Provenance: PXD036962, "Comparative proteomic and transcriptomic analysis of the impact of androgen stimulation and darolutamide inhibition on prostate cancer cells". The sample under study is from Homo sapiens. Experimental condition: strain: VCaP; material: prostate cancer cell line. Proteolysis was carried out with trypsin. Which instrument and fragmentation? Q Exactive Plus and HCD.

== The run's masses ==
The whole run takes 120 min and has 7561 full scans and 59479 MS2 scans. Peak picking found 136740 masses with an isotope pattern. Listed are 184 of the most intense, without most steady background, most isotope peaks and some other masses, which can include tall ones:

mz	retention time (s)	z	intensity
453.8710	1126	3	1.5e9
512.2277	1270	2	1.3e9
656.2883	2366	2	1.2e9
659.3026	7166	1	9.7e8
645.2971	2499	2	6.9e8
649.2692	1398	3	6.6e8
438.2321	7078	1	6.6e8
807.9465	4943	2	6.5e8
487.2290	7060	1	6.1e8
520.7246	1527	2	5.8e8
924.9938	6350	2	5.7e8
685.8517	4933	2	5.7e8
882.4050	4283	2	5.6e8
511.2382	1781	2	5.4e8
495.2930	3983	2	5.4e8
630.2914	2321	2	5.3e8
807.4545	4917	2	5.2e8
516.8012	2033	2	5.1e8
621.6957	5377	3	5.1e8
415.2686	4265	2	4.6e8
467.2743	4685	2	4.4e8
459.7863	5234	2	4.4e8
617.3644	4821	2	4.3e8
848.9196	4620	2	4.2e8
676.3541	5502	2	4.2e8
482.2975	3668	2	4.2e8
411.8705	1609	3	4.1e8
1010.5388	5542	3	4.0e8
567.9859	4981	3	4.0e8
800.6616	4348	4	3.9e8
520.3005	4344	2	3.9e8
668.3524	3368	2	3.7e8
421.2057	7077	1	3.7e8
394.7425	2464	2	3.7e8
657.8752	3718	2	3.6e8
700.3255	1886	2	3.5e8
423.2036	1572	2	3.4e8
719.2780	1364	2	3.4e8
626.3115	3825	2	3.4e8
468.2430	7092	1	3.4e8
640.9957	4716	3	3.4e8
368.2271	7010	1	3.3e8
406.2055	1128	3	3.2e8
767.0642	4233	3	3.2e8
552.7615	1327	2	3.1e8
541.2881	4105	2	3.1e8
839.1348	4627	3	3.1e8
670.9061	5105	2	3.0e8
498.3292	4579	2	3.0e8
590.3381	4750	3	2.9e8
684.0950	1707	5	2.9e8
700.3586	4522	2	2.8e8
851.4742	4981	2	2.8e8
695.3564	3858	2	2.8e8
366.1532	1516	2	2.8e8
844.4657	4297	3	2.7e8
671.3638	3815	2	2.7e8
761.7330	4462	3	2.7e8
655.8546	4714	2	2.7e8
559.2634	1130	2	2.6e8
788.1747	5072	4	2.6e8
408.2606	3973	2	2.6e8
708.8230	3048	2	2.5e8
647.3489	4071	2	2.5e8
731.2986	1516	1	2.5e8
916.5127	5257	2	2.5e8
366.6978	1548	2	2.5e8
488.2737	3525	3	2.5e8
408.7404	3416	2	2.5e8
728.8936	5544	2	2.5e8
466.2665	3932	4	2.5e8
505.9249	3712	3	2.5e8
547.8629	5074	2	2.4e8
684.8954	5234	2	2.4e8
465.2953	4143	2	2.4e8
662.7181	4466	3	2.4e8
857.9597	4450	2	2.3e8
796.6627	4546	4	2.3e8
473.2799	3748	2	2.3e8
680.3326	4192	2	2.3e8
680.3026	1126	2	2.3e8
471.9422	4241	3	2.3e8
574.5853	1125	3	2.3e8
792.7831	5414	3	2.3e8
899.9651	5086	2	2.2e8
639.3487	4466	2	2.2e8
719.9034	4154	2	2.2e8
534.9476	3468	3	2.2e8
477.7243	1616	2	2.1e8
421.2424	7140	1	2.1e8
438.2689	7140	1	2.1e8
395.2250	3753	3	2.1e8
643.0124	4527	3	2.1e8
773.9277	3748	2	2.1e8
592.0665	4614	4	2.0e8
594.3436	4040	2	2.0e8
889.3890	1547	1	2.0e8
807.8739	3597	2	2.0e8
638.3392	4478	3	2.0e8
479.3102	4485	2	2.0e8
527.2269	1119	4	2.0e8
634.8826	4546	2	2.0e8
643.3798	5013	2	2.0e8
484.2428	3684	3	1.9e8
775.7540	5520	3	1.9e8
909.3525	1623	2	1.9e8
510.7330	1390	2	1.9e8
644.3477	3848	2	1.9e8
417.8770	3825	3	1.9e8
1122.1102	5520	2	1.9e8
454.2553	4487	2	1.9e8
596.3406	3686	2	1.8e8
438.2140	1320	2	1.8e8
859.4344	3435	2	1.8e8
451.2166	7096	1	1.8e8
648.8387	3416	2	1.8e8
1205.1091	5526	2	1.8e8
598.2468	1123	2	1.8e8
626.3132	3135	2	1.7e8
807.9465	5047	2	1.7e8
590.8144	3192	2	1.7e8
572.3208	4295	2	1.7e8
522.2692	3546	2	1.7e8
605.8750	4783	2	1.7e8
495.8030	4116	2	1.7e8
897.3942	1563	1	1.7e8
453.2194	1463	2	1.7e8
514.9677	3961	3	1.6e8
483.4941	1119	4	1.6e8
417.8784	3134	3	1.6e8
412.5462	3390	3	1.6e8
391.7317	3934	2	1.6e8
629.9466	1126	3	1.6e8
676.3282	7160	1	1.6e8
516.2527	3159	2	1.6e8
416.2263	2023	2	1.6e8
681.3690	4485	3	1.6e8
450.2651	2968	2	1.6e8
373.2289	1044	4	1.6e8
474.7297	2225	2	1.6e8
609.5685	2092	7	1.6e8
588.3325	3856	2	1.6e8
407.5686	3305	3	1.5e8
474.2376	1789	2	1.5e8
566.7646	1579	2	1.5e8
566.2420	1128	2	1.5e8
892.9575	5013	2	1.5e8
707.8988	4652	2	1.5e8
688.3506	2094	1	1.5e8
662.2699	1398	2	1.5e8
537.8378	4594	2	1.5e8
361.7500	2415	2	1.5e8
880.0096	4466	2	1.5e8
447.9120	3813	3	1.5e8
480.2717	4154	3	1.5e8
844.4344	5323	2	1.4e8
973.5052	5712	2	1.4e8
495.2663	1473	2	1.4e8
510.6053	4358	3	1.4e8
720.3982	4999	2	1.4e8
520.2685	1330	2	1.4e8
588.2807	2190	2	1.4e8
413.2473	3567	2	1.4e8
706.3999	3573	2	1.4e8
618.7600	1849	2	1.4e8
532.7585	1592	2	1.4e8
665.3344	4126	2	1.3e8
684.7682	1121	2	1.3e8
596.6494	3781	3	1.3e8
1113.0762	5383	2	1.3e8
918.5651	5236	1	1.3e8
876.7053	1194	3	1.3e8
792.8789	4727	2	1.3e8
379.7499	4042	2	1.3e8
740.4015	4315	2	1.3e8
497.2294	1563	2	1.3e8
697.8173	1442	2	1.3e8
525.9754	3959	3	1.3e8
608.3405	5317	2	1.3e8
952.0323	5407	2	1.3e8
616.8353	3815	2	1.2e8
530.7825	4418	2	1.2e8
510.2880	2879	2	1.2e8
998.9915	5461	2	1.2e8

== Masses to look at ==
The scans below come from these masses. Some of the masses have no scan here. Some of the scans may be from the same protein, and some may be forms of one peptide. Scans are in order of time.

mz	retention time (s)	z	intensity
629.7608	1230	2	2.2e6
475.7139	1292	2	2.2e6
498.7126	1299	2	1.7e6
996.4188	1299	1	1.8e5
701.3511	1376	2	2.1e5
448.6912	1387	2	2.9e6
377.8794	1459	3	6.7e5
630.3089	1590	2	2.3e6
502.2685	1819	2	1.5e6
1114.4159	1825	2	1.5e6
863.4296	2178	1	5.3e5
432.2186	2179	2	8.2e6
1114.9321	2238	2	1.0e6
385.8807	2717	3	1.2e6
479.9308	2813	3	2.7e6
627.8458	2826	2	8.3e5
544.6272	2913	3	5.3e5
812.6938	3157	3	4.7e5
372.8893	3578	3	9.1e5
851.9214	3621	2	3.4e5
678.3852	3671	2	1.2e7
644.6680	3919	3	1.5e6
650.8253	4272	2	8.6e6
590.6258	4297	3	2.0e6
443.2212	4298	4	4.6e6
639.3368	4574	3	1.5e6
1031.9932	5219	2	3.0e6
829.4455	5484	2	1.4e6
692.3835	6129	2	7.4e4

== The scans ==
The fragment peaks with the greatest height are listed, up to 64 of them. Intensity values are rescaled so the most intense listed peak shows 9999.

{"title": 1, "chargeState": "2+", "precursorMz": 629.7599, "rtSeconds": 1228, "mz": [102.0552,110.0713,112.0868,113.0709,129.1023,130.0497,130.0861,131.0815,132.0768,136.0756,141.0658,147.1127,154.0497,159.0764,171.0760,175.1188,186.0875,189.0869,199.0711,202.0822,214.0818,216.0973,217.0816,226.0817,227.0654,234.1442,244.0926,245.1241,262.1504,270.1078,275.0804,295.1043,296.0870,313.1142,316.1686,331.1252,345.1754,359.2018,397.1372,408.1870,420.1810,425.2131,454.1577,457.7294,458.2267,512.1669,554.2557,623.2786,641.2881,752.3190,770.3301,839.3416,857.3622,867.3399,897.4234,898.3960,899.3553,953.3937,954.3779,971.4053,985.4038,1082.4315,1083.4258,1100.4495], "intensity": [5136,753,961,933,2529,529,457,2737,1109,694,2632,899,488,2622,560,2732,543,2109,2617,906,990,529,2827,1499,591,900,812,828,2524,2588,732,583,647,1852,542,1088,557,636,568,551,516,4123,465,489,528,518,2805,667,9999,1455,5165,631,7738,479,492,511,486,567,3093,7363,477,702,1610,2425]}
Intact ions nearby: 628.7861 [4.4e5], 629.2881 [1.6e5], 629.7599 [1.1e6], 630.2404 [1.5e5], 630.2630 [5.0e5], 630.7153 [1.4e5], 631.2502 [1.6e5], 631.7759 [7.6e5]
Leading candidate: ASENSESEYSR
Match probability: 99%
Not ruled out: -
Protein: Putative RNA polymerase II subunit B1 CTD phosphatase RPAP2 (RPAP2, Q8IXW5)
Peaks accounted for: [(102.0552, "imm(E)"), (112.0868, "imm(R-NH3)"), (131.0815, "a2+"), (136.0756, "imm(Y)"), (141.0658, "b2-H2O+"), (159.0764, "b2+"), (175.1188, "y1+"), (189.0869, "internal SE-CO"), (199.0711, "internal SE-H2O"), (202.0822, "internal NS"), (216.0973, "internal EN-CO"), (217.0816, "internal SE"), (226.0817, "internal EN-H2O"), (244.0926, "internal EN"), (245.1241, "y2-NH3+"), (262.1504, "y2+"), (270.1078, "b3-H2O+"), (313.1142, "internal SEN-H2O"), (331.1252, "internal SEN"), (408.1870, "y3-NH3+"), (420.1810, "y7-H2O++"), (425.2131, "y3+"), (554.2557, "y4+"), (623.2786, "y5-H2O+"), (641.2881, "y5+"), (752.3190, "y6-H2O+"), (770.3301, "y6+"), (857.3622, "y7+"), (953.3937, "y8-H2O+"), (954.3779, "y8-NH3+"), (971.4053, "y8+"), (1082.4315, "y9-H2O+"), (1083.4258, "y9-NH3+"), (1100.4495, "y9+")]

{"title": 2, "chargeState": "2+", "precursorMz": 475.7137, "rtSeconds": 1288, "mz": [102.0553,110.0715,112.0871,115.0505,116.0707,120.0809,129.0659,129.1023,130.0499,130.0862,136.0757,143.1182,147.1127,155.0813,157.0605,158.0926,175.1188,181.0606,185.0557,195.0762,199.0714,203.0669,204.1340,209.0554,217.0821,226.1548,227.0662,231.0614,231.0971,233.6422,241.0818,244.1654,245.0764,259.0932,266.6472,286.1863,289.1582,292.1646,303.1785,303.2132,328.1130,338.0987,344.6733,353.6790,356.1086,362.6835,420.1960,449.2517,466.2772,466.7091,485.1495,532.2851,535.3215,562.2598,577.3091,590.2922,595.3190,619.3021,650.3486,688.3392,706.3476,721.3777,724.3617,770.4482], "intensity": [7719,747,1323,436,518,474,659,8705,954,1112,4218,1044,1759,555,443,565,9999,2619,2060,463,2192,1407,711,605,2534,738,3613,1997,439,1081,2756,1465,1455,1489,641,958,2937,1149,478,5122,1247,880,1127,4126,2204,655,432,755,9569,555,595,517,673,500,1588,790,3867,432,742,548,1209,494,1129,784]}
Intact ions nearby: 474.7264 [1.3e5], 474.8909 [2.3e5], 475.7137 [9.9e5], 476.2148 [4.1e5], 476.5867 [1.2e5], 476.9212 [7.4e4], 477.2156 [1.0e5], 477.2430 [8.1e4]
Leading candidate: EDE(-18.01)EYKR
Match probability: 55%
Not ruled out: E(-18.01)DEEYKR (prob. 15%); ED(-18.01)EEYKR (prob. 10%); EDEE(-18.01)YKR (prob. 10%)
Too few site-determining ions to place the modification firmly.
Protein: Acetyl-CoA acetyltransferase, mitochondrial (ACAT1, P24752)
Peaks accounted for, assuming the first: [(102.0553, "a1+"), (112.0871, "imm(R-NH3)"), (136.0757, "imm(Y)"), (158.0926, "y1-NH3+"), (175.1188, "y1+"), (217.0821, "a2+"), (227.0662, "b2-H2O+"), (241.0818, "internal E(-18.01)E"), (245.0764, "b2+"), (286.1863, "y2-NH3+"), (289.1582, "y4-H2O++"), (292.1646, "internal YK"), (303.2132, "y2+"), (328.1130, "a3+"), (338.0987, "b3-H2O+"), (344.6733, "y5-H2O++"), (353.6790, "y5++"), (356.1086, "b3+"), (449.2517, "y3-NH3+"), (466.2772, "y3+"), (466.7091, "precursor-H2O++"), (485.1495, "b4+"), (577.3091, "y4-H2O+"), (595.3190, "y4+"), (688.3392, "y5-H2O+"), (706.3476, "y5+")]

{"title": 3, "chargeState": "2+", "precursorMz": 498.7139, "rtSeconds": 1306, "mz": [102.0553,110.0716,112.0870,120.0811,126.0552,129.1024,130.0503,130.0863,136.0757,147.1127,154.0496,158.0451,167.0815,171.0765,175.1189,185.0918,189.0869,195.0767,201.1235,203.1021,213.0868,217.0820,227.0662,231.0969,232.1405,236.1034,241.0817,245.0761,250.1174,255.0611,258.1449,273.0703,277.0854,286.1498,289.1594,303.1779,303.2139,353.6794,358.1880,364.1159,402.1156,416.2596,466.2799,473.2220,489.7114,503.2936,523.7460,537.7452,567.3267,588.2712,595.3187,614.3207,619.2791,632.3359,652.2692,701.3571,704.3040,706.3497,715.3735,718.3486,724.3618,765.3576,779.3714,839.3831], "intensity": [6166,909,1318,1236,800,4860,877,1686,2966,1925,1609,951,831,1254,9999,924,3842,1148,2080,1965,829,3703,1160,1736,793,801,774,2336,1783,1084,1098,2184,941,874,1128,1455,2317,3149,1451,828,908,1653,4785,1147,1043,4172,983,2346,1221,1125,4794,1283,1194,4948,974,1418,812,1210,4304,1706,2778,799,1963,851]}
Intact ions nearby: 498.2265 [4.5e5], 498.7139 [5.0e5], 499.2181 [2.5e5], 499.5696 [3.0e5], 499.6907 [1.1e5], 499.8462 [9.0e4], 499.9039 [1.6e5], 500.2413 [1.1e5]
Leading candidate: (+27.99)-EDEEYKR
Match probability: 85%
Not ruled out: -
Protein: Acetyl-CoA acetyltransferase, mitochondrial (ACAT1, P24752)
Peaks accounted for: [(102.0553, "imm(E)"), (112.0870, "imm(R-NH3)"), (130.0503, "a1+"), (136.0757, "imm(Y)"), (158.0451, "b1+"), (175.1189, "y1+"), (245.0761, "a2+"), (255.0611, "b2-H2O+"), (273.0703, "b2+"), (289.1594, "y4-H2O++"), (303.2139, "y2+"), (353.6794, "y5-H2O++"), (402.1156, "b3+"), (466.2799, "y3+"), (489.7114, "precursor-H2O++"), (595.3187, "y4+"), (706.3497, "y5-H2O+"), (724.3618, "y5+"), (839.3831, "y6+")]

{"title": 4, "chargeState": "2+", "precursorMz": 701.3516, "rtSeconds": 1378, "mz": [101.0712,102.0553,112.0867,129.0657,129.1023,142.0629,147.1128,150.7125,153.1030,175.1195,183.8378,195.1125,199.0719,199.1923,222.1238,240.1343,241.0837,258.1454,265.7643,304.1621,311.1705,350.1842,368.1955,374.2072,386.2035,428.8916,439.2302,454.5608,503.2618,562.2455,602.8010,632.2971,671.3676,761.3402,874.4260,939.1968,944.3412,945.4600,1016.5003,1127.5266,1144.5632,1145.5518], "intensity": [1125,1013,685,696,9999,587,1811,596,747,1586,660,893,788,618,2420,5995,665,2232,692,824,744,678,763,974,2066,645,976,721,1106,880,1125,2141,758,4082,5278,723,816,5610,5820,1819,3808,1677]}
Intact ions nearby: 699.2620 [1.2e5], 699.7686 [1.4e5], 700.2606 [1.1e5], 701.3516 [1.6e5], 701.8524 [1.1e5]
Leading candidate: EKQAALEEEQAR
Match probability: 99%
Not ruled out: -
Protein: Phosphatidylinositol-binding clathrin assembly protein (PICALM, Q13492)
Peaks accounted for: [(101.0712, "imm(Q)"), (102.0553, "a1+"), (112.0867, "imm(R-NH3)"), (175.1195, "y1+"), (240.1343, "b2-H2O+"), (258.1454, "b2+"), (368.1955, "b3-H2O+"), (374.2072, "y3+"), (386.2035, "b3+"), (439.2302, "b4-H2O+"), (503.2618, "y4+"), (632.2971, "y5+"), (761.3402, "y6+"), (874.4260, "y7+"), (945.4600, "y8+"), (1016.5003, "y9+"), (1127.5266, "y10-NH3+"), (1144.5632, "y10+")]

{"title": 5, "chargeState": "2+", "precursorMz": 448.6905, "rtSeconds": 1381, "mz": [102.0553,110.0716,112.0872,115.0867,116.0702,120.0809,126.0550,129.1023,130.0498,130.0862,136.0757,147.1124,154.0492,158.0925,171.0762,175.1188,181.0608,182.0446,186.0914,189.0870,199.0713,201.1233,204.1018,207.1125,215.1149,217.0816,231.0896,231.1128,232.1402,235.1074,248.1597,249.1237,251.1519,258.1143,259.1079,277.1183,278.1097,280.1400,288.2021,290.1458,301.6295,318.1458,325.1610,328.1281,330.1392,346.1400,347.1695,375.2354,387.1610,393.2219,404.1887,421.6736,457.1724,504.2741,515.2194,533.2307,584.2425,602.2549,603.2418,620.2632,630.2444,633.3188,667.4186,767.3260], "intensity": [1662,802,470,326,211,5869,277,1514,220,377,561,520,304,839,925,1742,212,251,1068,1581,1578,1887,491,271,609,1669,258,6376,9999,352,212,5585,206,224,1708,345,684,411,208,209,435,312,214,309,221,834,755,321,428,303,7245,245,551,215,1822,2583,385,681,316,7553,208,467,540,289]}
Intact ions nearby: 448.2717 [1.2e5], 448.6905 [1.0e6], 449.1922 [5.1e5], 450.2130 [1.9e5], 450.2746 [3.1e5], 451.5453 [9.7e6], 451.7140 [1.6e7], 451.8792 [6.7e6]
Leading candidate: EFSEGDGR
Match probability: 99%
Not ruled out: -
Protein: pre-mRNA 3' end processing protein WDR33 (WDR33, Q9C0J8)
Peaks accounted for: [(102.0553, "a1+"), (112.0872, "imm(R-NH3)"), (120.0809, "imm(F)"), (158.0925, "y1-NH3+"), (175.1188, "y1+"), (189.0870, "internal SE-CO"), (199.0713, "internal SE-H2O"), (207.1125, "internal FS-CO"), (215.1149, "y2-NH3+"), (217.0816, "internal SE"), (232.1402, "y2+"), (235.1074, "internal FS"), (249.1237, "a2+"), (258.1143, "y5-H2O++"), (259.1079, "b2-H2O+"), (277.1183, "b2+"), (301.6295, "y6-H2O++"), (330.1392, "y3-NH3+"), (346.1400, "b3-H2O+"), (347.1695, "y3+"), (387.1610, "y4-NH3+"), (404.1887, "y4+"), (515.2194, "y5-H2O+"), (533.2307, "y5+"), (602.2549, "y6-H2O+"), (603.2418, "y6-NH3+"), (620.2632, "y6+"), (767.3260, "y7+")]

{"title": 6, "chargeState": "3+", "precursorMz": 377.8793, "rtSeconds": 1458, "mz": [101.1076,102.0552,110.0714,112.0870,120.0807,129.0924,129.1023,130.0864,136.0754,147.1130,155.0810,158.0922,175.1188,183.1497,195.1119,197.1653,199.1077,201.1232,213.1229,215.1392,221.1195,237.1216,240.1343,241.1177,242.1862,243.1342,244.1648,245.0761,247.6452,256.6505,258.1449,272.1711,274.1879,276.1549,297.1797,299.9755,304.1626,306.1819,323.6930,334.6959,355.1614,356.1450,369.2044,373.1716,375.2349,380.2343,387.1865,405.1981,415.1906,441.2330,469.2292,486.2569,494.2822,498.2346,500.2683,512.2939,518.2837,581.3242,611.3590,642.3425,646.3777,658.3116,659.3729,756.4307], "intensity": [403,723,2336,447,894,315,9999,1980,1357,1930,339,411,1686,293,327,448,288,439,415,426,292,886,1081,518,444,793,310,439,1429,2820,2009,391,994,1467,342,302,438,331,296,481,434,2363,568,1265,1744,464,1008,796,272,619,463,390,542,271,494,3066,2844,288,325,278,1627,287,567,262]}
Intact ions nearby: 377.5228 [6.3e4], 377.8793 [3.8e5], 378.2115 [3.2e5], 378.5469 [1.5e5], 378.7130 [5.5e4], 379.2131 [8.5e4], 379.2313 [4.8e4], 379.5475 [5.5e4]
Leading candidate: KEDIKLEEK
Match probability: 99%
Not ruled out: -
Protein: pre-mRNA 3' end processing protein WDR33 (WDR33, Q9C0J8)
Peaks accounted for: [(101.1076, "a1+"), (102.0552, "imm(E)"), (129.1023, "y1-H2O+"), (130.0864, "y1-NH3+"), (147.1130, "y1+"), (240.1343, "b2-H2O+"), (241.1177, "b2-NH3+"), (258.1449, "b2+"), (276.1549, "y2+"), (323.6930, "y5++"), (355.1614, "b3-H2O+"), (356.1450, "b3-NH3+"), (373.1716, "b3+"), (380.2343, "y6++"), (387.1865, "y3-H2O+"), (405.1981, "y3+"), (469.2292, "b4-NH3+"), (486.2569, "b4+"), (500.2683, "y4-H2O+"), (518.2837, "y4+"), (646.3777, "y5+")]

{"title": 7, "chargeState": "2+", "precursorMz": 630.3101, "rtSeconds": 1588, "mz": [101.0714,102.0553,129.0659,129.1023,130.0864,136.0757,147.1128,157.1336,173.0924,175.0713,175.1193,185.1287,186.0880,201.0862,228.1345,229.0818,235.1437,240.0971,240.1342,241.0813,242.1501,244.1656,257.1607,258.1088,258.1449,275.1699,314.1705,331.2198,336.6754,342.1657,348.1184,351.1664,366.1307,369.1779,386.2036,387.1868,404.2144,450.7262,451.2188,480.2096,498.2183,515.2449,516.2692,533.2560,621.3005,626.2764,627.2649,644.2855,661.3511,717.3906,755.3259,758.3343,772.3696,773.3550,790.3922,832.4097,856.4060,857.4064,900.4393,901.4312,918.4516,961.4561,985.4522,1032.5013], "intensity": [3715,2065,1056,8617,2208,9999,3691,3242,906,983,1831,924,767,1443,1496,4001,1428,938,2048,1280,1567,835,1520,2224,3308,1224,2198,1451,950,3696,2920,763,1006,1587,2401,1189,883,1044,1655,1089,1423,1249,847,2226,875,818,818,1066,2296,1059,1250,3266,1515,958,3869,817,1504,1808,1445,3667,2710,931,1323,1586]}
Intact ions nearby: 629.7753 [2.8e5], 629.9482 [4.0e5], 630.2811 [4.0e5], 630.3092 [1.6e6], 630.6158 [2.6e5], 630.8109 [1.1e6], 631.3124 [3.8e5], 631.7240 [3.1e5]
Leading candidate: (+27.99)-EALQEKEEQK
Match probability: 90%
Not ruled out: -
Protein: Splicing factor 3B subunit 2 (SF3B2, Q13435)
Peaks accounted for: [(101.0714, "imm(Q)"), (102.0553, "imm(E)"), (129.1023, "y1-H2O+"), (130.0864, "y1-NH3+"), (147.1128, "y1+"), (157.1336, "internal AL-CO"), (185.1287, "internal AL"), (201.0862, "a2+"), (229.0818, "b2+"), (240.0971, "internal QE-H2O"), (242.1501, "internal LQ"), (257.1607, "y2-H2O+"), (258.1088, "internal QE"), (258.1449, "y2-NH3+"), (275.1699, "y2+"), (314.1705, "a3+"), (342.1657, "b3+"), (386.2036, "y3-H2O+"), (387.1868, "y3-NH3+"), (404.2144, "y3+"), (450.7262, "y7-H2O++"), (451.2188, "y7-NH3++"), (515.2449, "y4-H2O+"), (516.2692, "y8++"), (533.2560, "y4+"), (621.3005, "precursor-H2O++"), (661.3511, "y5+"), (790.3922, "y6+"), (856.4060, "b7+"), (900.4393, "y7-H2O+"), (901.4312, "y7-NH3+"), (918.4516, "y7+"), (985.4522, "b8+")]

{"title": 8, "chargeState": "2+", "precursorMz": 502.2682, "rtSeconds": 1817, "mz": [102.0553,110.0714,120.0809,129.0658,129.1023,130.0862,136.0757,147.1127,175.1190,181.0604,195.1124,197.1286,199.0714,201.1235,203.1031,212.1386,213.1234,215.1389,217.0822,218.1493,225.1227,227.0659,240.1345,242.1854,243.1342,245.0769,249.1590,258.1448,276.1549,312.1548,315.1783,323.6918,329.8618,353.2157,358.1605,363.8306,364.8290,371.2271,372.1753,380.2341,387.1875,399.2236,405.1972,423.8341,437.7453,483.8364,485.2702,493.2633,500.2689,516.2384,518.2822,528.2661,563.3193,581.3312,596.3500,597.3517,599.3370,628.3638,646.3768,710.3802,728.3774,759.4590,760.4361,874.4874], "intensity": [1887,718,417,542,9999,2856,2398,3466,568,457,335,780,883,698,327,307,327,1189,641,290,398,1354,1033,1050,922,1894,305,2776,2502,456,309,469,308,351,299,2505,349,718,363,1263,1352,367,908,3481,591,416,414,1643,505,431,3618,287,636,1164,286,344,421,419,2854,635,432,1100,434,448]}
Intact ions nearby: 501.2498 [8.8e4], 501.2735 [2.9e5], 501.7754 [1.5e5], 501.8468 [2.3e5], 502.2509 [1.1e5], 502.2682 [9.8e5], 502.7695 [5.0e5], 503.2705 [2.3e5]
Compared with scan 6, this peptide measures about 128.09 Da lighter. Recurring here: scan 6's y1+, y2+, y3+, y4+, y5+, y5++ and y6++. Shifted by that mass: that scan's b3+ to 245.0769 (b2+ here), b4+ to 358.1605 (b3+ here).
Leading candidate: EDIKLEEK
Match probability: 99%
Not ruled out: -
Protein: pre-mRNA 3' end processing protein WDR33 (WDR33, Q9C0J8)
Peaks accounted for: [(102.0553, "a1+"), (129.1023, "y1-H2O+"), (130.0862, "y1-NH3+"), (147.1127, "y1+"), (215.1389, "internal LE-CO"), (217.0822, "a2+"), (225.1227, "internal LE-H2O"), (227.0659, "b2-H2O+"), (242.1854, "internal IK"), (243.1342, "internal LE"), (245.0769, "b2+"), (258.1448, "y2-H2O+"), (276.1549, "y2+"), (315.1783, "y5-NH3++"), (323.6918, "y5++"), (358.1605, "b3+"), (371.2271, "y6-H2O++"), (372.1753, "internal LEE"), (380.2341, "y6++"), (387.1875, "y3-H2O+"), (405.1972, "y3+"), (437.7453, "y7++"), (493.2633, "precursor-H2O++"), (500.2689, "y4-H2O+"), (518.2822, "y4+"), (581.3312, "b5-H2O+"), (599.3370, "b5+"), (628.3638, "y5-H2O+"), (646.3768, "y5+"), (728.3774, "b6+"), (759.4590, "y6+"), (874.4874, "y7+")]

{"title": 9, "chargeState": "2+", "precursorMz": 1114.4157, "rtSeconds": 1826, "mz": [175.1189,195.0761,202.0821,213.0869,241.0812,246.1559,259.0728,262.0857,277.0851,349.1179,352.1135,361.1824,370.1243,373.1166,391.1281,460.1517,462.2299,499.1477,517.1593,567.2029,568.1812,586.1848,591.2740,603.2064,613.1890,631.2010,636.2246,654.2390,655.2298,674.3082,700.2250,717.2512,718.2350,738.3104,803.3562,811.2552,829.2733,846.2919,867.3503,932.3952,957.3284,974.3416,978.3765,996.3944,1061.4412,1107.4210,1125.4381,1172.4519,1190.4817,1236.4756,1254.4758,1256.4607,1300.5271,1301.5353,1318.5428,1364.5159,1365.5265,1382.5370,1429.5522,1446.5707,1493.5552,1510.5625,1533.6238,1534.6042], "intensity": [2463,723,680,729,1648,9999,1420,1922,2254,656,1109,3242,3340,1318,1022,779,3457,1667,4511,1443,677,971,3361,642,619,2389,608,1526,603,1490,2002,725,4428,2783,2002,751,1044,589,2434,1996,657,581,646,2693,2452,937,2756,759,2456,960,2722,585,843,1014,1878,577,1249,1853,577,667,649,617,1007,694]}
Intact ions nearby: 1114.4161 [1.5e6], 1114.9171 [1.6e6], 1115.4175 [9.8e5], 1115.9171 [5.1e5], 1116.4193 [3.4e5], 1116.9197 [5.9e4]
Leading candidate: (-17.03)-QEEM(+15.99)NSQQEEEEM(+15.99)ETDAR
Match probability: 99%
Not ruled out: -
Protein: Splicing factor 3B subunit 2 (SF3B2, Q13435)
Peaks accounted for: [(175.1189, "y1+"), (202.0821, "internal NS"), (213.0869, "a2+"), (241.0812, "b2+"), (246.1559, "y2+"), (259.0728, "internal EM(+15.99)-H2O"), (262.0857, "internal M(+15.99)N"), (277.0851, "internal EM(+15.99)"), (349.1179, "internal M(+15.99)NS"), (352.1135, "b3-H2O+"), (361.1824, "y3+"), (370.1243, "b3+"), (373.1166, "internal EM(+15.99)N-H2O"), (391.1281, "internal EM(+15.99)N"), (462.2299, "y4+"), (499.1477, "b4-H2O+"), (517.1593, "b4+"), (567.2029, "b5-CH4SO+"), (591.2740, "y5+"), (603.2064, "a5+"), (613.1890, "b5-H2O+"), (631.2010, "b5+"), (654.2390, "b6-CH4SO+"), (674.3082, "y6-CH4SO+"), (700.2250, "b6-H2O+"), (718.2350, "b6+"), (738.3104, "y6+"), (803.3562, "y7-CH4SO+"), (829.2733, "b7-NH3+"), (846.2919, "b7+"), (867.3503, "y7+"), (932.3952, "y8-CH4SO+"), (957.3284, "b8-NH3+"), (978.3765, "y8-H2O+"), (996.3944, "y8+"), (1061.4412, "y9-CH4SO+"), (1107.4210, "y9-H2O+"), (1125.4381, "y9+"), (1190.4817, "y10-CH4SO+"), (1236.4756, "y10-H2O+"), (1254.4758, "y10+"), (1318.5428, "y11-CH4SO+"), (1364.5159, "y11-H2O+"), (1382.5370, "y11+"), (1493.5552, "y12-NH3+"), (1533.6238, "y13-CH4SO+")]

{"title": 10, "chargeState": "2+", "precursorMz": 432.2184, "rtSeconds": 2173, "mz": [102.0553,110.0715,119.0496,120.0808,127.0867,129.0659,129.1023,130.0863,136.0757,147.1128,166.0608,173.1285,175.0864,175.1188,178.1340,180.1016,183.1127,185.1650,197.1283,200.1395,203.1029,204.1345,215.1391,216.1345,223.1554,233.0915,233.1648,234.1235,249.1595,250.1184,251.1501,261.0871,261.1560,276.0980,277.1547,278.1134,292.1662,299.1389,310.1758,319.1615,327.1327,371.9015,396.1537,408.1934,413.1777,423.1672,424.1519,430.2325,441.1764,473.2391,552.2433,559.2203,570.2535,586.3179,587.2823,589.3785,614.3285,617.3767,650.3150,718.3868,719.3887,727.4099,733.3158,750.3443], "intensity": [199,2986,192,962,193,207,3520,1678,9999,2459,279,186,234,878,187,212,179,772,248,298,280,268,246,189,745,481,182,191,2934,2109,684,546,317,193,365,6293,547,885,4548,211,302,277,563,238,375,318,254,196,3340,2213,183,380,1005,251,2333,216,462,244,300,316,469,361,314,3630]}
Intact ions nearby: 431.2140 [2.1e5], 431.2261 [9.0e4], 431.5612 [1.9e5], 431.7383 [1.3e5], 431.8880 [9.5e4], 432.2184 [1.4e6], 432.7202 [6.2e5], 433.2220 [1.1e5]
Leading candidate: LYMPDPK
Match probability: 85%
Not ruled out: -
Protein: Pro-neuregulin-2, membrane-bound isoform (NRG2, O14511)
Peaks accounted for: [(129.1023, "y1-H2O+"), (130.0863, "y1-NH3+"), (136.0757, "imm(Y)"), (147.1128, "y1+"), (249.1595, "a2+"), (277.1547, "b2+"), (408.1934, "b3+"), (441.1764, "internal MPDP"), (570.2535, "y5-NH3+"), (587.2823, "y5+"), (733.3158, "y6-NH3+"), (750.3443, "y6+")]

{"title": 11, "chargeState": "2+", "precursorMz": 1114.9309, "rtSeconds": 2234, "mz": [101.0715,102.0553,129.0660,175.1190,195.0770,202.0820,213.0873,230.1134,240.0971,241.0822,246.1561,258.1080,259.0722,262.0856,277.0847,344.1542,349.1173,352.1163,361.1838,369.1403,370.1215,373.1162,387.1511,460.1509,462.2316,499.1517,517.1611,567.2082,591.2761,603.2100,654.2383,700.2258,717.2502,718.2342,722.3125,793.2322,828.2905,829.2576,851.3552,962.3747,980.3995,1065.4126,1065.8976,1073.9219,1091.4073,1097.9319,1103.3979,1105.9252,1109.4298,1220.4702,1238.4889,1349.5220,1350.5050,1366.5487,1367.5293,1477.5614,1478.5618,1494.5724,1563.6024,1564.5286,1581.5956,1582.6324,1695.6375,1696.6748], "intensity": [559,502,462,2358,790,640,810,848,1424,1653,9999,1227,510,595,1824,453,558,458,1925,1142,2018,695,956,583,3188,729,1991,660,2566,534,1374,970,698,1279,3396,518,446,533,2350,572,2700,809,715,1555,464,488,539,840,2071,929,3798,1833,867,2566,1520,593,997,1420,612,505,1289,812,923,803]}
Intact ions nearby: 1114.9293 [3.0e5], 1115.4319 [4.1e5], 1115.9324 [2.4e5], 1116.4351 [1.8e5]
Relative to scan 9, the neutral mass is about 1.03 Da heavier. Shared peaks include that scan's y1+, y2+, y3+, y4+ and y5+.
Leading candidate: QEEM(+15.99)NSQQEEEEMETDAR
Match probability: 99%
Not ruled out: -
Protein: Splicing factor 3B subunit 2 (SF3B2, Q13435)
Peaks accounted for: [(101.0715, "a1+"), (102.0553, "imm(E)"), (175.1190, "y1+"), (202.0820, "internal NS"), (230.1134, "a2+"), (240.0971, "b2-H2O+"), (241.0822, "b2-NH3+"), (246.1561, "y2+"), (258.1080, "b2+"), (262.0856, "internal M(+15.99)N"), (277.0847, "internal EM(+15.99)"), (344.1542, "y3-NH3+"), (349.1173, "internal M(+15.99)NS"), (361.1838, "y3+"), (369.1403, "b3-H2O+"), (370.1215, "b3-NH3+"), (387.1511, "b3+"), (462.2316, "y4+"), (517.1611, "b4-NH3+"), (591.2761, "y5+"), (717.2502, "b6-H2O+"), (718.2342, "b6-NH3+"), (722.3125, "y6+"), (851.3552, "y7+"), (980.3995, "y8+"), (1103.3979, "b9-NH3+"), (1105.9252, "precursor-H2O++"), (1109.4298, "y9+"), (1220.4702, "y10-H2O+"), (1238.4889, "y10+"), (1349.5220, "y11-NH3+"), (1366.5487, "y11+"), (1477.5614, "y12-NH3+"), (1478.5618, "y12-NH3+ isotope")]

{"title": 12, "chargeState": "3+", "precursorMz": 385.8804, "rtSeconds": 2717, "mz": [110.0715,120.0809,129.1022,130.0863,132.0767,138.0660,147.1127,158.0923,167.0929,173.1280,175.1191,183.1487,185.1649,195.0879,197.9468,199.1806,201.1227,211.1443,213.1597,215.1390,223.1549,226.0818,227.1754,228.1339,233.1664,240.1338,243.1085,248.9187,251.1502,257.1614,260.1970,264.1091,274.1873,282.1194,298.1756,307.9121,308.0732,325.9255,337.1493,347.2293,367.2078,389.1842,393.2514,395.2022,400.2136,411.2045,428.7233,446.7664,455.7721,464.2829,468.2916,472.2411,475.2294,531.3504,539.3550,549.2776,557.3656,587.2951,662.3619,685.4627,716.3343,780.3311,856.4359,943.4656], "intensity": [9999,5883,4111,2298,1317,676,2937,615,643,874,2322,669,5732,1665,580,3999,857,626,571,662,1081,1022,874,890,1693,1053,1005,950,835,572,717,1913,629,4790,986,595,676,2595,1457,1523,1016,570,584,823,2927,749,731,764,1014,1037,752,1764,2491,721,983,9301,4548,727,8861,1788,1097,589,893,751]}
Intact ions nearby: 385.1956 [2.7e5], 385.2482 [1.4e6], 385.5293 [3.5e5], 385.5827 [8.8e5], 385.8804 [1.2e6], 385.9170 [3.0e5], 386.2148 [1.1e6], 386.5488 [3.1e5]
Leading candidate: VISGHLGW(+31.99)VR
Match probability: 90%
Not ruled out: -
Protein: Pleiotropic regulator 1 (PLRG1, O43660)
Peaks accounted for: [(110.0715, "imm(H)"), (158.0923, "y1-NH3+"), (167.0929, "internal GH-CO"), (173.1280, "internal IS-CO"), (175.1191, "y1+"), (185.1649, "a2+"), (195.0879, "internal GH"), (201.1227, "internal IS"), (213.1597, "b2+"), (223.1549, "internal HL-CO"), (251.1502, "internal HL"), (257.1614, "y2-NH3+"), (264.1091, "internal SGH-H2O"), (274.1873, "y2+"), (282.1194, "internal SGH"), (389.1842, "internal LGW(+31.99)"), (395.2022, "internal ISGH"), (400.2136, "y6++"), (428.7233, "y7++"), (472.2411, "y8++"), (475.2294, "y3-NH3+"), (549.2776, "y4+"), (662.3619, "y5+"), (856.4359, "y7+"), (943.4656, "y8+")]

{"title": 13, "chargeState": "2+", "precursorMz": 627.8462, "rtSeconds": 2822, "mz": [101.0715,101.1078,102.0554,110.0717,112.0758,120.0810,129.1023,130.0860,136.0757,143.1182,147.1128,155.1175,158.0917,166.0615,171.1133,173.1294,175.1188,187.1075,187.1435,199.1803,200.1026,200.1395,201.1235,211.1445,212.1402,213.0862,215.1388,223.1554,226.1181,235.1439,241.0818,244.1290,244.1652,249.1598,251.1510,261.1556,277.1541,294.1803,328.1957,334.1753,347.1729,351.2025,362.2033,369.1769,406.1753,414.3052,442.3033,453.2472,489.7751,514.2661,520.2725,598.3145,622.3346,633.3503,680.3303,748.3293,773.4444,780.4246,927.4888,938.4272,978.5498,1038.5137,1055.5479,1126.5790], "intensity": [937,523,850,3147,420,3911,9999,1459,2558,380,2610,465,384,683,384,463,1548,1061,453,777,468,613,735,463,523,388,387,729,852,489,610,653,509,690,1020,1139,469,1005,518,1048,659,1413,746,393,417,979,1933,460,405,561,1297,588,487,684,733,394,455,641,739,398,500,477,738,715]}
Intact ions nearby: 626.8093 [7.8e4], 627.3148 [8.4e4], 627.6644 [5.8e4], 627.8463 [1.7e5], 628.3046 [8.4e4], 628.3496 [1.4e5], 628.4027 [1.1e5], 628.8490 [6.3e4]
Leading candidate: KAQFFLGTTNK
Match probability: 99%
Not ruled out: -
Protein: Armadillo repeat-containing protein 1 (ARMC1, Q9NVT9)
Peaks accounted for: [(101.0715, "imm(Q)"), (101.1078, "a1+"), (120.0810, "imm(F)"), (129.1023, "y1-H2O+"), (130.0860, "y1-NH3+"), (147.1128, "y1+"), (200.1395, "b2+"), (244.1290, "y2-NH3+"), (261.1556, "y2+"), (328.1957, "b3+"), (347.1729, "internal AQF"), (362.2033, "y3+"), (520.2725, "y5+"), (622.3346, "b5+"), (633.3503, "y6+"), (780.4246, "y7+"), (927.4888, "y8+"), (1055.5479, "y9+"), (1126.5790, "y10+")]

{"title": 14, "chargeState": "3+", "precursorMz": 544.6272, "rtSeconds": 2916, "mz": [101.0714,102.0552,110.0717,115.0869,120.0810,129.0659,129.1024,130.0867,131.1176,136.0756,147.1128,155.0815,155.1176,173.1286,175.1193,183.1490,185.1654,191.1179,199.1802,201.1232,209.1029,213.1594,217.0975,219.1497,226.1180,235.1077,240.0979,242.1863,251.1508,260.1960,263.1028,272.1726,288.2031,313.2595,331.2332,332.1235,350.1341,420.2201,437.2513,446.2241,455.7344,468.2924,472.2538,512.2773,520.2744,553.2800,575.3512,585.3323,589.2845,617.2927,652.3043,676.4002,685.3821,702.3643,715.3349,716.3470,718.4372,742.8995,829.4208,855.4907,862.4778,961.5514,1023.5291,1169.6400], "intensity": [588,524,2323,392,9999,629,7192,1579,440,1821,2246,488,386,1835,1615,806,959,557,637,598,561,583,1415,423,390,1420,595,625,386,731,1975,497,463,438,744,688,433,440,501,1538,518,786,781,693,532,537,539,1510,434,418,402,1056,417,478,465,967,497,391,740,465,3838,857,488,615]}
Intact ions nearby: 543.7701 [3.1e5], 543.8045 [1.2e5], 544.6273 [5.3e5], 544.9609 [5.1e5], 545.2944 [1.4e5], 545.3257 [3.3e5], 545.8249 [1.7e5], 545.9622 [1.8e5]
Leading candidate: FDSIGGLSHHIHALK
Match probability: 99%
Not ruled out: -
Protein: ATPase family AAA domain-containing protein 2B (ATAD2B, Q9ULI0)
Peaks accounted for: [(110.0717, "imm(H)"), (120.0810, "imm(F)"), (129.1024, "y1-H2O+"), (130.0867, "y1-NH3+"), (147.1128, "y1+"), (235.1077, "a2+"), (242.1863, "y2-H2O+"), (260.1960, "y2+"), (263.1028, "b2+"), (331.2332, "y3+"), (332.1235, "b3-H2O+"), (350.1341, "b3+"), (468.2924, "y4+"), (585.3323, "y11++"), (685.3821, "y13++"), (718.4372, "y6+"), (742.8995, "y14++"), (855.4907, "y7+"), (1169.6400, "y11+")]

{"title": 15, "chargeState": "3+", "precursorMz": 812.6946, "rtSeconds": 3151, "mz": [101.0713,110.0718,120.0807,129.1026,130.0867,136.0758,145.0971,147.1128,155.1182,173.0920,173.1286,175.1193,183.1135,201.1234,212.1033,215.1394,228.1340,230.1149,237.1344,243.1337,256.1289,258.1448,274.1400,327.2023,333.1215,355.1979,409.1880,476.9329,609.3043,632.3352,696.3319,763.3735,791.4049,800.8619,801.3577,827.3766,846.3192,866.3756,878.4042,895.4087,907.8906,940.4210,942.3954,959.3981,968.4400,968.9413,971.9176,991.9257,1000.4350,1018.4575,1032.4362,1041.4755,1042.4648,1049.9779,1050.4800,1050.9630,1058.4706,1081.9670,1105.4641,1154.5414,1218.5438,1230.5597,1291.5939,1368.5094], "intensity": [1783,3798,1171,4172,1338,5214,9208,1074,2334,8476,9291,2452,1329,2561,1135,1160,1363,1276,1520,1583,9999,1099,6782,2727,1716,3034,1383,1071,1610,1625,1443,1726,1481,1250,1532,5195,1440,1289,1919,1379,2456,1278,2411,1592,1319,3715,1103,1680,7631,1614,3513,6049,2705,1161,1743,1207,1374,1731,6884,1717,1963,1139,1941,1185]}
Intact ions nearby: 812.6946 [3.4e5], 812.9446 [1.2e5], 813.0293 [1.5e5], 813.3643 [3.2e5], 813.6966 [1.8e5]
Leading candidate: TATVGGAM(+15.99)MGSTHIYDMSTVM(+15.99)SR
Match probability: 90%
Not ruled out: TATVGGAMM(+15.99)GSTHIYDMSTVM(+15.99)SR (prob. 5%)
Too few site-determining ions to place the modification firmly.
Protein: Splicing factor 3B subunit 2 (SF3B2, Q13435)
Peaks accounted for, assuming the first: [(110.0718, "imm(H)"), (136.0758, "imm(Y)"), (145.0971, "a2+"), (173.0920, "b2+"), (173.1286, "internal TV-CO"), (175.1193, "y1+"), (183.1135, "internal TV-H2O"), (201.1234, "internal TV"), (256.1289, "b3-H2O+"), (258.1448, "internal TVG"), (274.1400, "b3+"), (333.1215, "internal GGAM(+15.99)"), (355.1979, "b4-H2O+"), (409.1880, "y3+"), (609.3043, "y5+"), (632.3352, "y6-CH4SO+"), (696.3319, "y6+"), (763.3735, "y7-CH4SO+"), (800.8619, "y14++"), (801.3577, "y14++ isotope"), (827.3766, "y7+"), (866.3756, "y15++"), (878.4042, "y8-CH4SO+"), (942.3954, "y8+"), (1000.4350, "y19-CH4SO++"), (1032.4362, "y19++"), (1049.9779, "y20-CH4SO++"), (1050.4800, "y20-CH4SO++ isotope"), (1081.9670, "y20++"), (1105.4641, "y9+"), (1218.5438, "b13+")]

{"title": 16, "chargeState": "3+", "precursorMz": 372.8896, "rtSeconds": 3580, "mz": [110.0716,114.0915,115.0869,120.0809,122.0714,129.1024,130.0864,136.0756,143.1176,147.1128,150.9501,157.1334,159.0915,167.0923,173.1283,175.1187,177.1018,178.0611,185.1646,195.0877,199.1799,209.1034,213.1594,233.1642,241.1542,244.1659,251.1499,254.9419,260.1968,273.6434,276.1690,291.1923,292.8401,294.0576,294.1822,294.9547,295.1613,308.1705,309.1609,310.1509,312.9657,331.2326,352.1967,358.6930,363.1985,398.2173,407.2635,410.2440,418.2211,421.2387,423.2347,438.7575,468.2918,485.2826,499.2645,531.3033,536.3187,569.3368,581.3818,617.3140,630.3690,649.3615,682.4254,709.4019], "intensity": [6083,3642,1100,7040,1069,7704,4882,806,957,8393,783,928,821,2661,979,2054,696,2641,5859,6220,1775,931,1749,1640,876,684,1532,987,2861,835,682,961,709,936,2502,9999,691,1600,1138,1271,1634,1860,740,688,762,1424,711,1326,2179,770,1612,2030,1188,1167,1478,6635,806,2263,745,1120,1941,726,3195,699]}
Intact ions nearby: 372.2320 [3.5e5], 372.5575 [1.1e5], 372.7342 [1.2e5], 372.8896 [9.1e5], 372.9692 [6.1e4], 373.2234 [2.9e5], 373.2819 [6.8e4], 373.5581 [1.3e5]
Leading candidate: (+27.99)-IVGHLTHALK
Match probability: 85%
Not ruled out: -
Protein: Acetyl-CoA acetyltransferase, mitochondrial (ACAT1, P24752)
Peaks accounted for: [(110.0716, "imm(H)"), (114.0915, "a1+"), (129.1024, "y1-H2O+"), (130.0864, "y1-NH3+"), (147.1128, "y1+"), (213.1594, "a2+"), (241.1542, "b2+"), (260.1968, "y2+"), (276.1690, "y5-H2O++"), (292.8401, "y8+++"), (308.1705, "internal GHL"), (310.1509, "internal THA"), (331.2326, "y3+"), (352.1967, "internal HLT"), (410.2440, "y7++"), (423.2347, "internal LTHA"), (438.7575, "y8++"), (468.2918, "y4+"), (569.3368, "y5+"), (649.3615, "b6+"), (682.4254, "y6+")]

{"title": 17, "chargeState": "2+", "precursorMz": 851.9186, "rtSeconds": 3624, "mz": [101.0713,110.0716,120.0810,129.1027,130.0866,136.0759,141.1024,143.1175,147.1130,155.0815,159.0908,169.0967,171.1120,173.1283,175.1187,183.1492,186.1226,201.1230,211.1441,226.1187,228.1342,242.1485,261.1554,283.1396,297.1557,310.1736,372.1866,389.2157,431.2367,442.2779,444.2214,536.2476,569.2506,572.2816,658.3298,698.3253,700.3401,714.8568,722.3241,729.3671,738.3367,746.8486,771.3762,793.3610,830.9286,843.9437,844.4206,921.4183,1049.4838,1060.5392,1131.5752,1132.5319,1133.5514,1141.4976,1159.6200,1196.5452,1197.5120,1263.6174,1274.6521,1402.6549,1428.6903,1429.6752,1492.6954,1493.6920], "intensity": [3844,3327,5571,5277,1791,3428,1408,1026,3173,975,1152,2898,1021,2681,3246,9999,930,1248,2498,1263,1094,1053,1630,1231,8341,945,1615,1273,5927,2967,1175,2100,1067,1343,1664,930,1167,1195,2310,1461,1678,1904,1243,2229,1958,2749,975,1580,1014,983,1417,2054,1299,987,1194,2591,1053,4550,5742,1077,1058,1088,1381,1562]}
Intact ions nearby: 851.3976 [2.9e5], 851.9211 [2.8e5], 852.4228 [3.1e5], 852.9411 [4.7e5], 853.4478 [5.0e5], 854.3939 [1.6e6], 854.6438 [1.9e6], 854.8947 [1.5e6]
Leading candidate: PIPAQFQQAWM(+15.99)QNK
Match probability: 99%
Not ruled out: -
Protein: pre-mRNA 3' end processing protein WDR33 (WDR33, Q9C0J8)
Peaks accounted for: [(101.0713, "imm(Q)"), (120.0810, "imm(F)"), (129.1027, "y1-H2O+"), (130.0866, "y1-NH3+"), (147.1130, "y1+"), (159.0908, "imm(W)"), (183.1492, "a2+"), (211.1441, "b2+"), (261.1554, "y2+"), (297.1557, "internal PAQ"), (372.1866, "y3-NH3+"), (389.2157, "y3+"), (444.2214, "internal PAQF"), (536.2476, "y4+"), (572.2816, "internal PAQFQ"), (658.3298, "y5-CH4SO+"), (698.3253, "y11++"), (700.3401, "internal PAQFQQ"), (714.8568, "y12-CH4SO++"), (722.3241, "y5+"), (729.3671, "y6-CH4SO+"), (738.3367, "y12-NH3++"), (746.8486, "y12++"), (793.3610, "y6+"), (921.4183, "y7+"), (1049.4838, "y8+"), (1196.5452, "y9+"), (1428.6903, "y12-CH4SO+"), (1492.6954, "y12+"), (1493.6920, "y12+ isotope")]

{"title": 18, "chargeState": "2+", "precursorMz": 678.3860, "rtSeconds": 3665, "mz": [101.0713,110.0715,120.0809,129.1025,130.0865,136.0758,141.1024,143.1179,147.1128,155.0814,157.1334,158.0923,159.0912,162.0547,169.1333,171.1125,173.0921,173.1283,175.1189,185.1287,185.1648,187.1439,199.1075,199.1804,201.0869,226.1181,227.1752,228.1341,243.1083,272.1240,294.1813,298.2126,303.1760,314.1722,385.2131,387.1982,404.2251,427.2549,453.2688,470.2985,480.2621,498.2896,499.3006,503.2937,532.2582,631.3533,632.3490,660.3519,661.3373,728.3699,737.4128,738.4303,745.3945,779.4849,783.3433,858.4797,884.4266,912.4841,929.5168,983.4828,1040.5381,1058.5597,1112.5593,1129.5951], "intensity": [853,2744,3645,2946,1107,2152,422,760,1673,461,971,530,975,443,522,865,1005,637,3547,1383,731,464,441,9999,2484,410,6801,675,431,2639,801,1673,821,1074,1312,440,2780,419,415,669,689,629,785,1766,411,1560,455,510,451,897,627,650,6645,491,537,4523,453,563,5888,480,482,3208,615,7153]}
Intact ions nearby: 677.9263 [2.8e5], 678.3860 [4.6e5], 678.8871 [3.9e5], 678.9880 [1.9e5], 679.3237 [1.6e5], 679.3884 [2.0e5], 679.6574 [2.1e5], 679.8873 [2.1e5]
Leading candidate: LLAEALNQVTQR
Match probability: 99%
Not ruled out: -
Protein: Protein kinase C delta type (PRKCD, Q05655)
Peaks accounted for: [(101.0713, "imm(Q)"), (157.1334, "internal LA-CO"), (158.0923, "y1-NH3+"), (173.0921, "internal AE-CO"), (175.1189, "y1+"), (185.1287, "internal LA"), (199.1804, "a2+"), (201.0869, "internal AE"), (227.1752, "b2+"), (228.1341, "internal LN"), (243.1083, "internal NQ"), (272.1240, "internal AEA"), (298.2126, "b3+"), (303.1760, "y2+"), (314.1722, "internal LAE"), (387.1982, "y3-NH3+"), (404.2251, "y3+"), (427.2549, "b4+"), (470.2985, "a5+"), (498.2896, "b5+"), (503.2937, "y4+"), (631.3533, "y5+"), (728.3699, "y6-NH3+"), (745.3945, "y6+"), (858.4797, "y7+"), (912.4841, "y8-NH3+"), (929.5168, "y8+"), (1058.5597, "y9+"), (1112.5593, "y10-NH3+"), (1129.5951, "y10+")]

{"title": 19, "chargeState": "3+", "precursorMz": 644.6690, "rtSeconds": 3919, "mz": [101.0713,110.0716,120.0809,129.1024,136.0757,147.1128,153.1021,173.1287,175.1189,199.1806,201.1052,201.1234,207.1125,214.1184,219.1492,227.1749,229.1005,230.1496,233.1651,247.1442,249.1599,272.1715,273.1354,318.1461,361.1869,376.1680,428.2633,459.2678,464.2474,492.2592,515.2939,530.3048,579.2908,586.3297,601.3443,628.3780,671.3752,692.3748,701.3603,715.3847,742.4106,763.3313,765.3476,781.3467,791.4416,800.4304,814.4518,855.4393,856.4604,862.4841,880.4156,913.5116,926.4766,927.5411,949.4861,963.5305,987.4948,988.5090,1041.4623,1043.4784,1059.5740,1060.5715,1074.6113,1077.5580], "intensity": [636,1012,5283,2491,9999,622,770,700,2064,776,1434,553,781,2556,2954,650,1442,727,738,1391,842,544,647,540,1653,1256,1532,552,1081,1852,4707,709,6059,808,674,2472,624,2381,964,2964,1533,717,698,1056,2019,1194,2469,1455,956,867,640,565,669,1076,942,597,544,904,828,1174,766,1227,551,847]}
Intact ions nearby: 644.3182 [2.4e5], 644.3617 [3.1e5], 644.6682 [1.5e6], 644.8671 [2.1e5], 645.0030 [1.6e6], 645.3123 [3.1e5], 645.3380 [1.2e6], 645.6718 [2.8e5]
Leading candidate: TKLEAQAYTAYLSGM(+15.99)LR
Match probability: 99%
Not ruled out: -
Protein: Signal recognition particle subunit SRP68 (SRP68, Q9UHB9)
Peaks accounted for: [(101.0713, "imm(Q)"), (136.0757, "imm(Y)"), (175.1189, "y1+"), (230.1496, "b2+"), (318.1461, "internal GM(+15.99)L"), (428.2633, "y4-CH4SO+"), (492.2592, "y4+"), (515.2939, "y5-CH4SO+"), (579.2908, "y5+"), (628.3780, "y6-CH4SO+"), (671.3752, "b6+"), (692.3748, "y6+"), (742.4106, "b7+"), (791.4416, "y7-CH4SO+"), (855.4393, "y7+"), (862.4841, "y8-CH4SO+"), (926.4766, "y8+"), (963.5305, "y9-CH4SO+"), (988.5090, "b9-H2O+"), (1077.5580, "b10+")]
Apparently also in the isolation window: VNFLVNAAGINR (2+), giving b2+ 214.1184, b3+ 361.1869, y4+ 459.2678, y5+ 530.3048, y6+ 601.3443, y7+ 715.3847, y8+ 814.4518, y9+ 927.5411, y10+ 1074.6113

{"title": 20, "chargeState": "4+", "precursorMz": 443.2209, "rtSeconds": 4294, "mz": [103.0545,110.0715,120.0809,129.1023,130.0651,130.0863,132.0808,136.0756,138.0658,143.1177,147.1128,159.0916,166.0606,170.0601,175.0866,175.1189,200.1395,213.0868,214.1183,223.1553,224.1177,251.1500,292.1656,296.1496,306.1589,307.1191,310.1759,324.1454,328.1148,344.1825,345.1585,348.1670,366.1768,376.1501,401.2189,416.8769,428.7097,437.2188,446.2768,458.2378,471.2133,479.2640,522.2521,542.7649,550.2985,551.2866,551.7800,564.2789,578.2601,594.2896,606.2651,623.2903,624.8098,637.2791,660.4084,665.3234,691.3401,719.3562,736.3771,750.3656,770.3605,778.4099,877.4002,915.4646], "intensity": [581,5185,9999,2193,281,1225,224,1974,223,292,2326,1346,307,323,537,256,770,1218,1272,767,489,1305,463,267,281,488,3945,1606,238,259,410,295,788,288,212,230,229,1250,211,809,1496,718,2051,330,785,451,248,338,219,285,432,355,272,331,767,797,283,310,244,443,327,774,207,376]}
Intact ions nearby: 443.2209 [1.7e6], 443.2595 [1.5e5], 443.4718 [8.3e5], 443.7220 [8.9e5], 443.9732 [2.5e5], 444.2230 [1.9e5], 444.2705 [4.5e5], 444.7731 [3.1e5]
Leading candidate: FWHIADLHLDPDYK
Match probability: 99%
Not ruled out: -
Protein: Acid sphingomyelinase-like phosphodiesterase 3b (SMPDL3B, Q92485)
Peaks accounted for: [(110.0715, "imm(H)"), (120.0809, "imm(F)"), (129.1023, "y1-H2O+"), (130.0863, "y1-NH3+"), (136.0756, "imm(Y)"), (147.1128, "y1+"), (159.0916, "imm(W)"), (213.0868, "internal DP"), (223.1553, "internal HI-CO"), (251.1500, "internal HI"), (292.1656, "y2-H2O+"), (296.1496, "internal WH-CO"), (306.1589, "a2+"), (310.1759, "y2+"), (324.1454, "internal WH"), (328.1148, "internal DPD"), (366.1768, "internal DLH"), (376.1501, "internal PDY"), (416.8769, "b10+++"), (471.2133, "b3+"), (479.2640, "internal DLHL"), (522.2521, "y4+"), (624.8098, "b10++"), (637.2791, "y5+"), (750.3656, "y6+"), (770.3605, "b6+")]

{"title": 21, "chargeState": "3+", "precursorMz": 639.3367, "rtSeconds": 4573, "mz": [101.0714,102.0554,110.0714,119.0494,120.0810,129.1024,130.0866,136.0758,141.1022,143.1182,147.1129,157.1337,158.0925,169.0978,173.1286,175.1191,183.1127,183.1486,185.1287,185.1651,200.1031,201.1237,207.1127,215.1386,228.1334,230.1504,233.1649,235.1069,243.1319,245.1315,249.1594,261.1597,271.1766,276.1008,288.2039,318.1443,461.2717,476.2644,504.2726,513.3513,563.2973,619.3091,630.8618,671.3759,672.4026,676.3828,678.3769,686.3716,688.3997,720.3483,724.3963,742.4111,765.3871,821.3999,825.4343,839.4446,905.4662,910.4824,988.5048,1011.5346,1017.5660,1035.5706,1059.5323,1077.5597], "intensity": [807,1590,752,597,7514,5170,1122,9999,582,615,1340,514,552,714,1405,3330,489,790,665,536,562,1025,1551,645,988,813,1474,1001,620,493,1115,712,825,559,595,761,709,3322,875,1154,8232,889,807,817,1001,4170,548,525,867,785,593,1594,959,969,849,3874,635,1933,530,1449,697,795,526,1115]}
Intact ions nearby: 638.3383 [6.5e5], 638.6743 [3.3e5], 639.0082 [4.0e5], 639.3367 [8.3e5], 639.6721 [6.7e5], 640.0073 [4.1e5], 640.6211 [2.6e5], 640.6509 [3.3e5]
Against scan 19, the neutral mass is about 16.00 Da lighter. Recurring here: scan 19's b2+, b6+, b7+, b10+ and y1+. Moved by the same mass: scan 19's y4+ to 476.2644, y5+ to 563.2973, y6+ to 676.3828, y7+ to 839.4446, y8+ to 910.4824.
Leading candidate: TKLEAQAYTAYLSGMLR
Match probability: 99%
Not ruled out: -
Protein: Signal recognition particle subunit SRP68 (SRP68, Q9UHB9)
Peaks accounted for: [(101.0714, "imm(Q)"), (102.0554, "imm(E)"), (136.0758, "imm(Y)"), (158.0925, "y1-NH3+"), (173.1286, "internal LS-CO"), (175.1191, "y1+"), (183.1127, "internal LS-H2O"), (200.1031, "internal AQ"), (201.1237, "internal LS"), (207.1127, "internal AY-CO"), (230.1504, "b2+"), (235.1069, "internal AY"), (245.1315, "internal ML"), (271.1766, "y2-NH3+"), (276.1008, "internal SGM"), (288.2039, "y2+"), (476.2644, "y4+"), (563.2973, "y5+"), (671.3759, "b6+"), (676.3828, "y6+"), (724.3963, "b7-H2O+"), (742.4111, "b7+"), (839.4446, "y7+"), (905.4662, "b8+"), (910.4824, "y8+"), (988.5048, "b9-H2O+"), (1011.5346, "y9+"), (1077.5597, "b10+")]

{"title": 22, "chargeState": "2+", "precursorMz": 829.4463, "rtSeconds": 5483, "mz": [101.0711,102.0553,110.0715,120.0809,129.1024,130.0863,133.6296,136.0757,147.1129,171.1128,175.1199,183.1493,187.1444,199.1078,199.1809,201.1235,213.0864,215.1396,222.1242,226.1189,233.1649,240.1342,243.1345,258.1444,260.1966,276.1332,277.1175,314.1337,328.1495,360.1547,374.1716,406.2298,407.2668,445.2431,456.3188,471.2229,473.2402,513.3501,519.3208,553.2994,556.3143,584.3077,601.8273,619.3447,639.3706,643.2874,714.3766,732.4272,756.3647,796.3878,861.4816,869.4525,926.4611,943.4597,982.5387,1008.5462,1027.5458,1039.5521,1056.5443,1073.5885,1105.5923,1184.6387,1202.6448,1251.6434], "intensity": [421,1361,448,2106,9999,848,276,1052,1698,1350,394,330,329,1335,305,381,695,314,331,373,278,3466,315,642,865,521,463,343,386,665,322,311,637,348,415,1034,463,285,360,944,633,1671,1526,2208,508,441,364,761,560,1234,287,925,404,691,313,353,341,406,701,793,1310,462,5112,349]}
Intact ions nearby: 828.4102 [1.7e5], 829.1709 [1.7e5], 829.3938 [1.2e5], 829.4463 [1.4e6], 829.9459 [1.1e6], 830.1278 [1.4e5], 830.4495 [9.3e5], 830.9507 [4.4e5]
Leading candidate: (+27.99)-GIEKPPFELPDFIK
Match probability: 85%
Not ruled out: -
Protein: Splicing factor 3B subunit 2 (SF3B2, Q13435)
Peaks accounted for: [(102.0553, "imm(E)"), (120.0809, "imm(F)"), (129.1024, "y1-H2O+"), (130.0863, "y1-NH3+"), (147.1129, "y1+"), (171.1128, "a2+"), (199.1078, "b2+"), (260.1966, "y2+"), (328.1495, "b3+"), (360.1547, "internal PDF"), (374.1716, "internal PFE"), (407.2668, "y3+"), (471.2229, "internal PPFE"), (473.2402, "internal LPDF"), (553.2994, "b5+"), (584.3077, "internal PPFEL"), (601.8273, "y10++"), (619.3447, "y5+"), (732.4272, "y6+"), (861.4816, "y7+"), (926.4611, "b8+"), (1008.5462, "y8+"), (1039.5521, "b9+"), (1105.5923, "y9+"), (1184.6387, "y10-H2O+"), (1202.6448, "y10+")]

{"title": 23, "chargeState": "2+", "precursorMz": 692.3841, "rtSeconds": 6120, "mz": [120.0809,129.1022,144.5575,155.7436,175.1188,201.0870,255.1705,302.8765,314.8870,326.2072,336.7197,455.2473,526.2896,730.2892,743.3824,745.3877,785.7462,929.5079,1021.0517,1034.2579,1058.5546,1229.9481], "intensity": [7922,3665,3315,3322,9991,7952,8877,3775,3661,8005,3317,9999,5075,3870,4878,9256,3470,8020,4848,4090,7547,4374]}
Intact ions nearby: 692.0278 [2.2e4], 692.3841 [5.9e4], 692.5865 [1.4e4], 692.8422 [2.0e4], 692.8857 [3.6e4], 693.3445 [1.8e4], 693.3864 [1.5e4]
Relative to scan 18, this peptide measures about 28.00 Da heavier. Recurring here: scan 18's y1+, y6+, y8+ and y9+. Shifted by that mass: scan 18's b2+ to 255.1705, b3+ to 326.2072, b4+ to 455.2473, b5+ to 526.2896.
Leading candidate: (+27.99)-LLAEALNQVTQR
Match probability: 90%
Not ruled out: -
Protein: Protein kinase C delta type (PRKCD, Q05655)
Peaks accounted for: [(175.1188, "y1+"), (201.0870, "internal AE"), (255.1705, "b2+"), (326.2072, "b3+"), (455.2473, "b4+"), (526.2896, "b5+"), (745.3877, "y6+"), (929.5079, "y8+"), (1058.5546, "y9+")]

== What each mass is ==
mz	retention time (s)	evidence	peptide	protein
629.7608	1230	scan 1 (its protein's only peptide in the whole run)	ASENSESEYSR	RPAP2 (rests on one peptide)
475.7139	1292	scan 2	EDE(-18.01)EYKR (site uncertain)	ACAT1
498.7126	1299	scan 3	(+27.99)-EDEEYKR	ACAT1
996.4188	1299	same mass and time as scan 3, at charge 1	(+27.99)-EDEEYKR	ACAT1
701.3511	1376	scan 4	EKQAALEEEQAR	PICALM
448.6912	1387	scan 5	EFSEGDGR	WDR33
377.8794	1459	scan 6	KEDIKLEEK	WDR33
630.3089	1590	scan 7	(+27.99)-EALQEKEEQK	SF3B2
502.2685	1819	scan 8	EDIKLEEK	WDR33
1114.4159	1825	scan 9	(-17.03)-QEEM(+15.99)NSQQEEEEM(+15.99)ETDAR	SF3B2
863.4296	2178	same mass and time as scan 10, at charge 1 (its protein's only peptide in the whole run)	LYMPDPK	NRG2 (rests on one peptide)
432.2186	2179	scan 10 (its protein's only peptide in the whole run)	LYMPDPK	NRG2 (rests on one peptide)
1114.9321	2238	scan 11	QEEM(+15.99)NSQQEEEEMETDAR	SF3B2
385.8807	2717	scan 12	VISGHLGW(+31.99)VR	PLRG1
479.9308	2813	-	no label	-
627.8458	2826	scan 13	KAQFFLGTTNK	ARMC1
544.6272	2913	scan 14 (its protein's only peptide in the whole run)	FDSIGGLSHHIHALK	ATAD2B (rests on one peptide)
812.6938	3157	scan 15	TATVGGAM(+15.99)MGSTHIYDMSTVM(+15.99)SR (site uncertain)	SF3B2
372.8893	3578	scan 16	(+27.99)-IVGHLTHALK	ACAT1
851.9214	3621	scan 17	PIPAQFQQAWM(+15.99)QNK	WDR33
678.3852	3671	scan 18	LLAEALNQVTQR	PRKCD
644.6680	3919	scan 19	TKLEAQAYTAYLSGM(+15.99)LR	SRP68
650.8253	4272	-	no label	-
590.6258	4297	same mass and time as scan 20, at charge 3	FWHIADLHLDPDYK	SMPDL3B
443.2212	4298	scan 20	FWHIADLHLDPDYK	SMPDL3B
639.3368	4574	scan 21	TKLEAQAYTAYLSGMLR	SRP68
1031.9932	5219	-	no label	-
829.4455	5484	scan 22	(+27.99)-GIEKPPFELPDFIK	SF3B2
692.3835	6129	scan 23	(+27.99)-LLAEALNQVTQR	PRKCD

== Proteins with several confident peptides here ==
- Scans 2, 3 and 16: 2 peptides of Acetyl-CoA acetyltransferase, mitochondrial (ACAT1, P24752). These scans cover residues 252-258 and 394-403 of its 427 residues.
- Scans 5, 6, 8 and 17: 4 peptides of pre-mRNA 3' end processing protein WDR33 (WDR33, Q9C0J8). These scans cover residues 499-512, 526-534 and 1060-1067 of its 1336 residues.
- Scans 7, 9, 11, 15 and 22: 4 peptides of Splicing factor 3B subunit 2 (SF3B2, Q13435). These scans cover residues 284-301, 516-529, 538-547 and 792-814 of its 895 residues.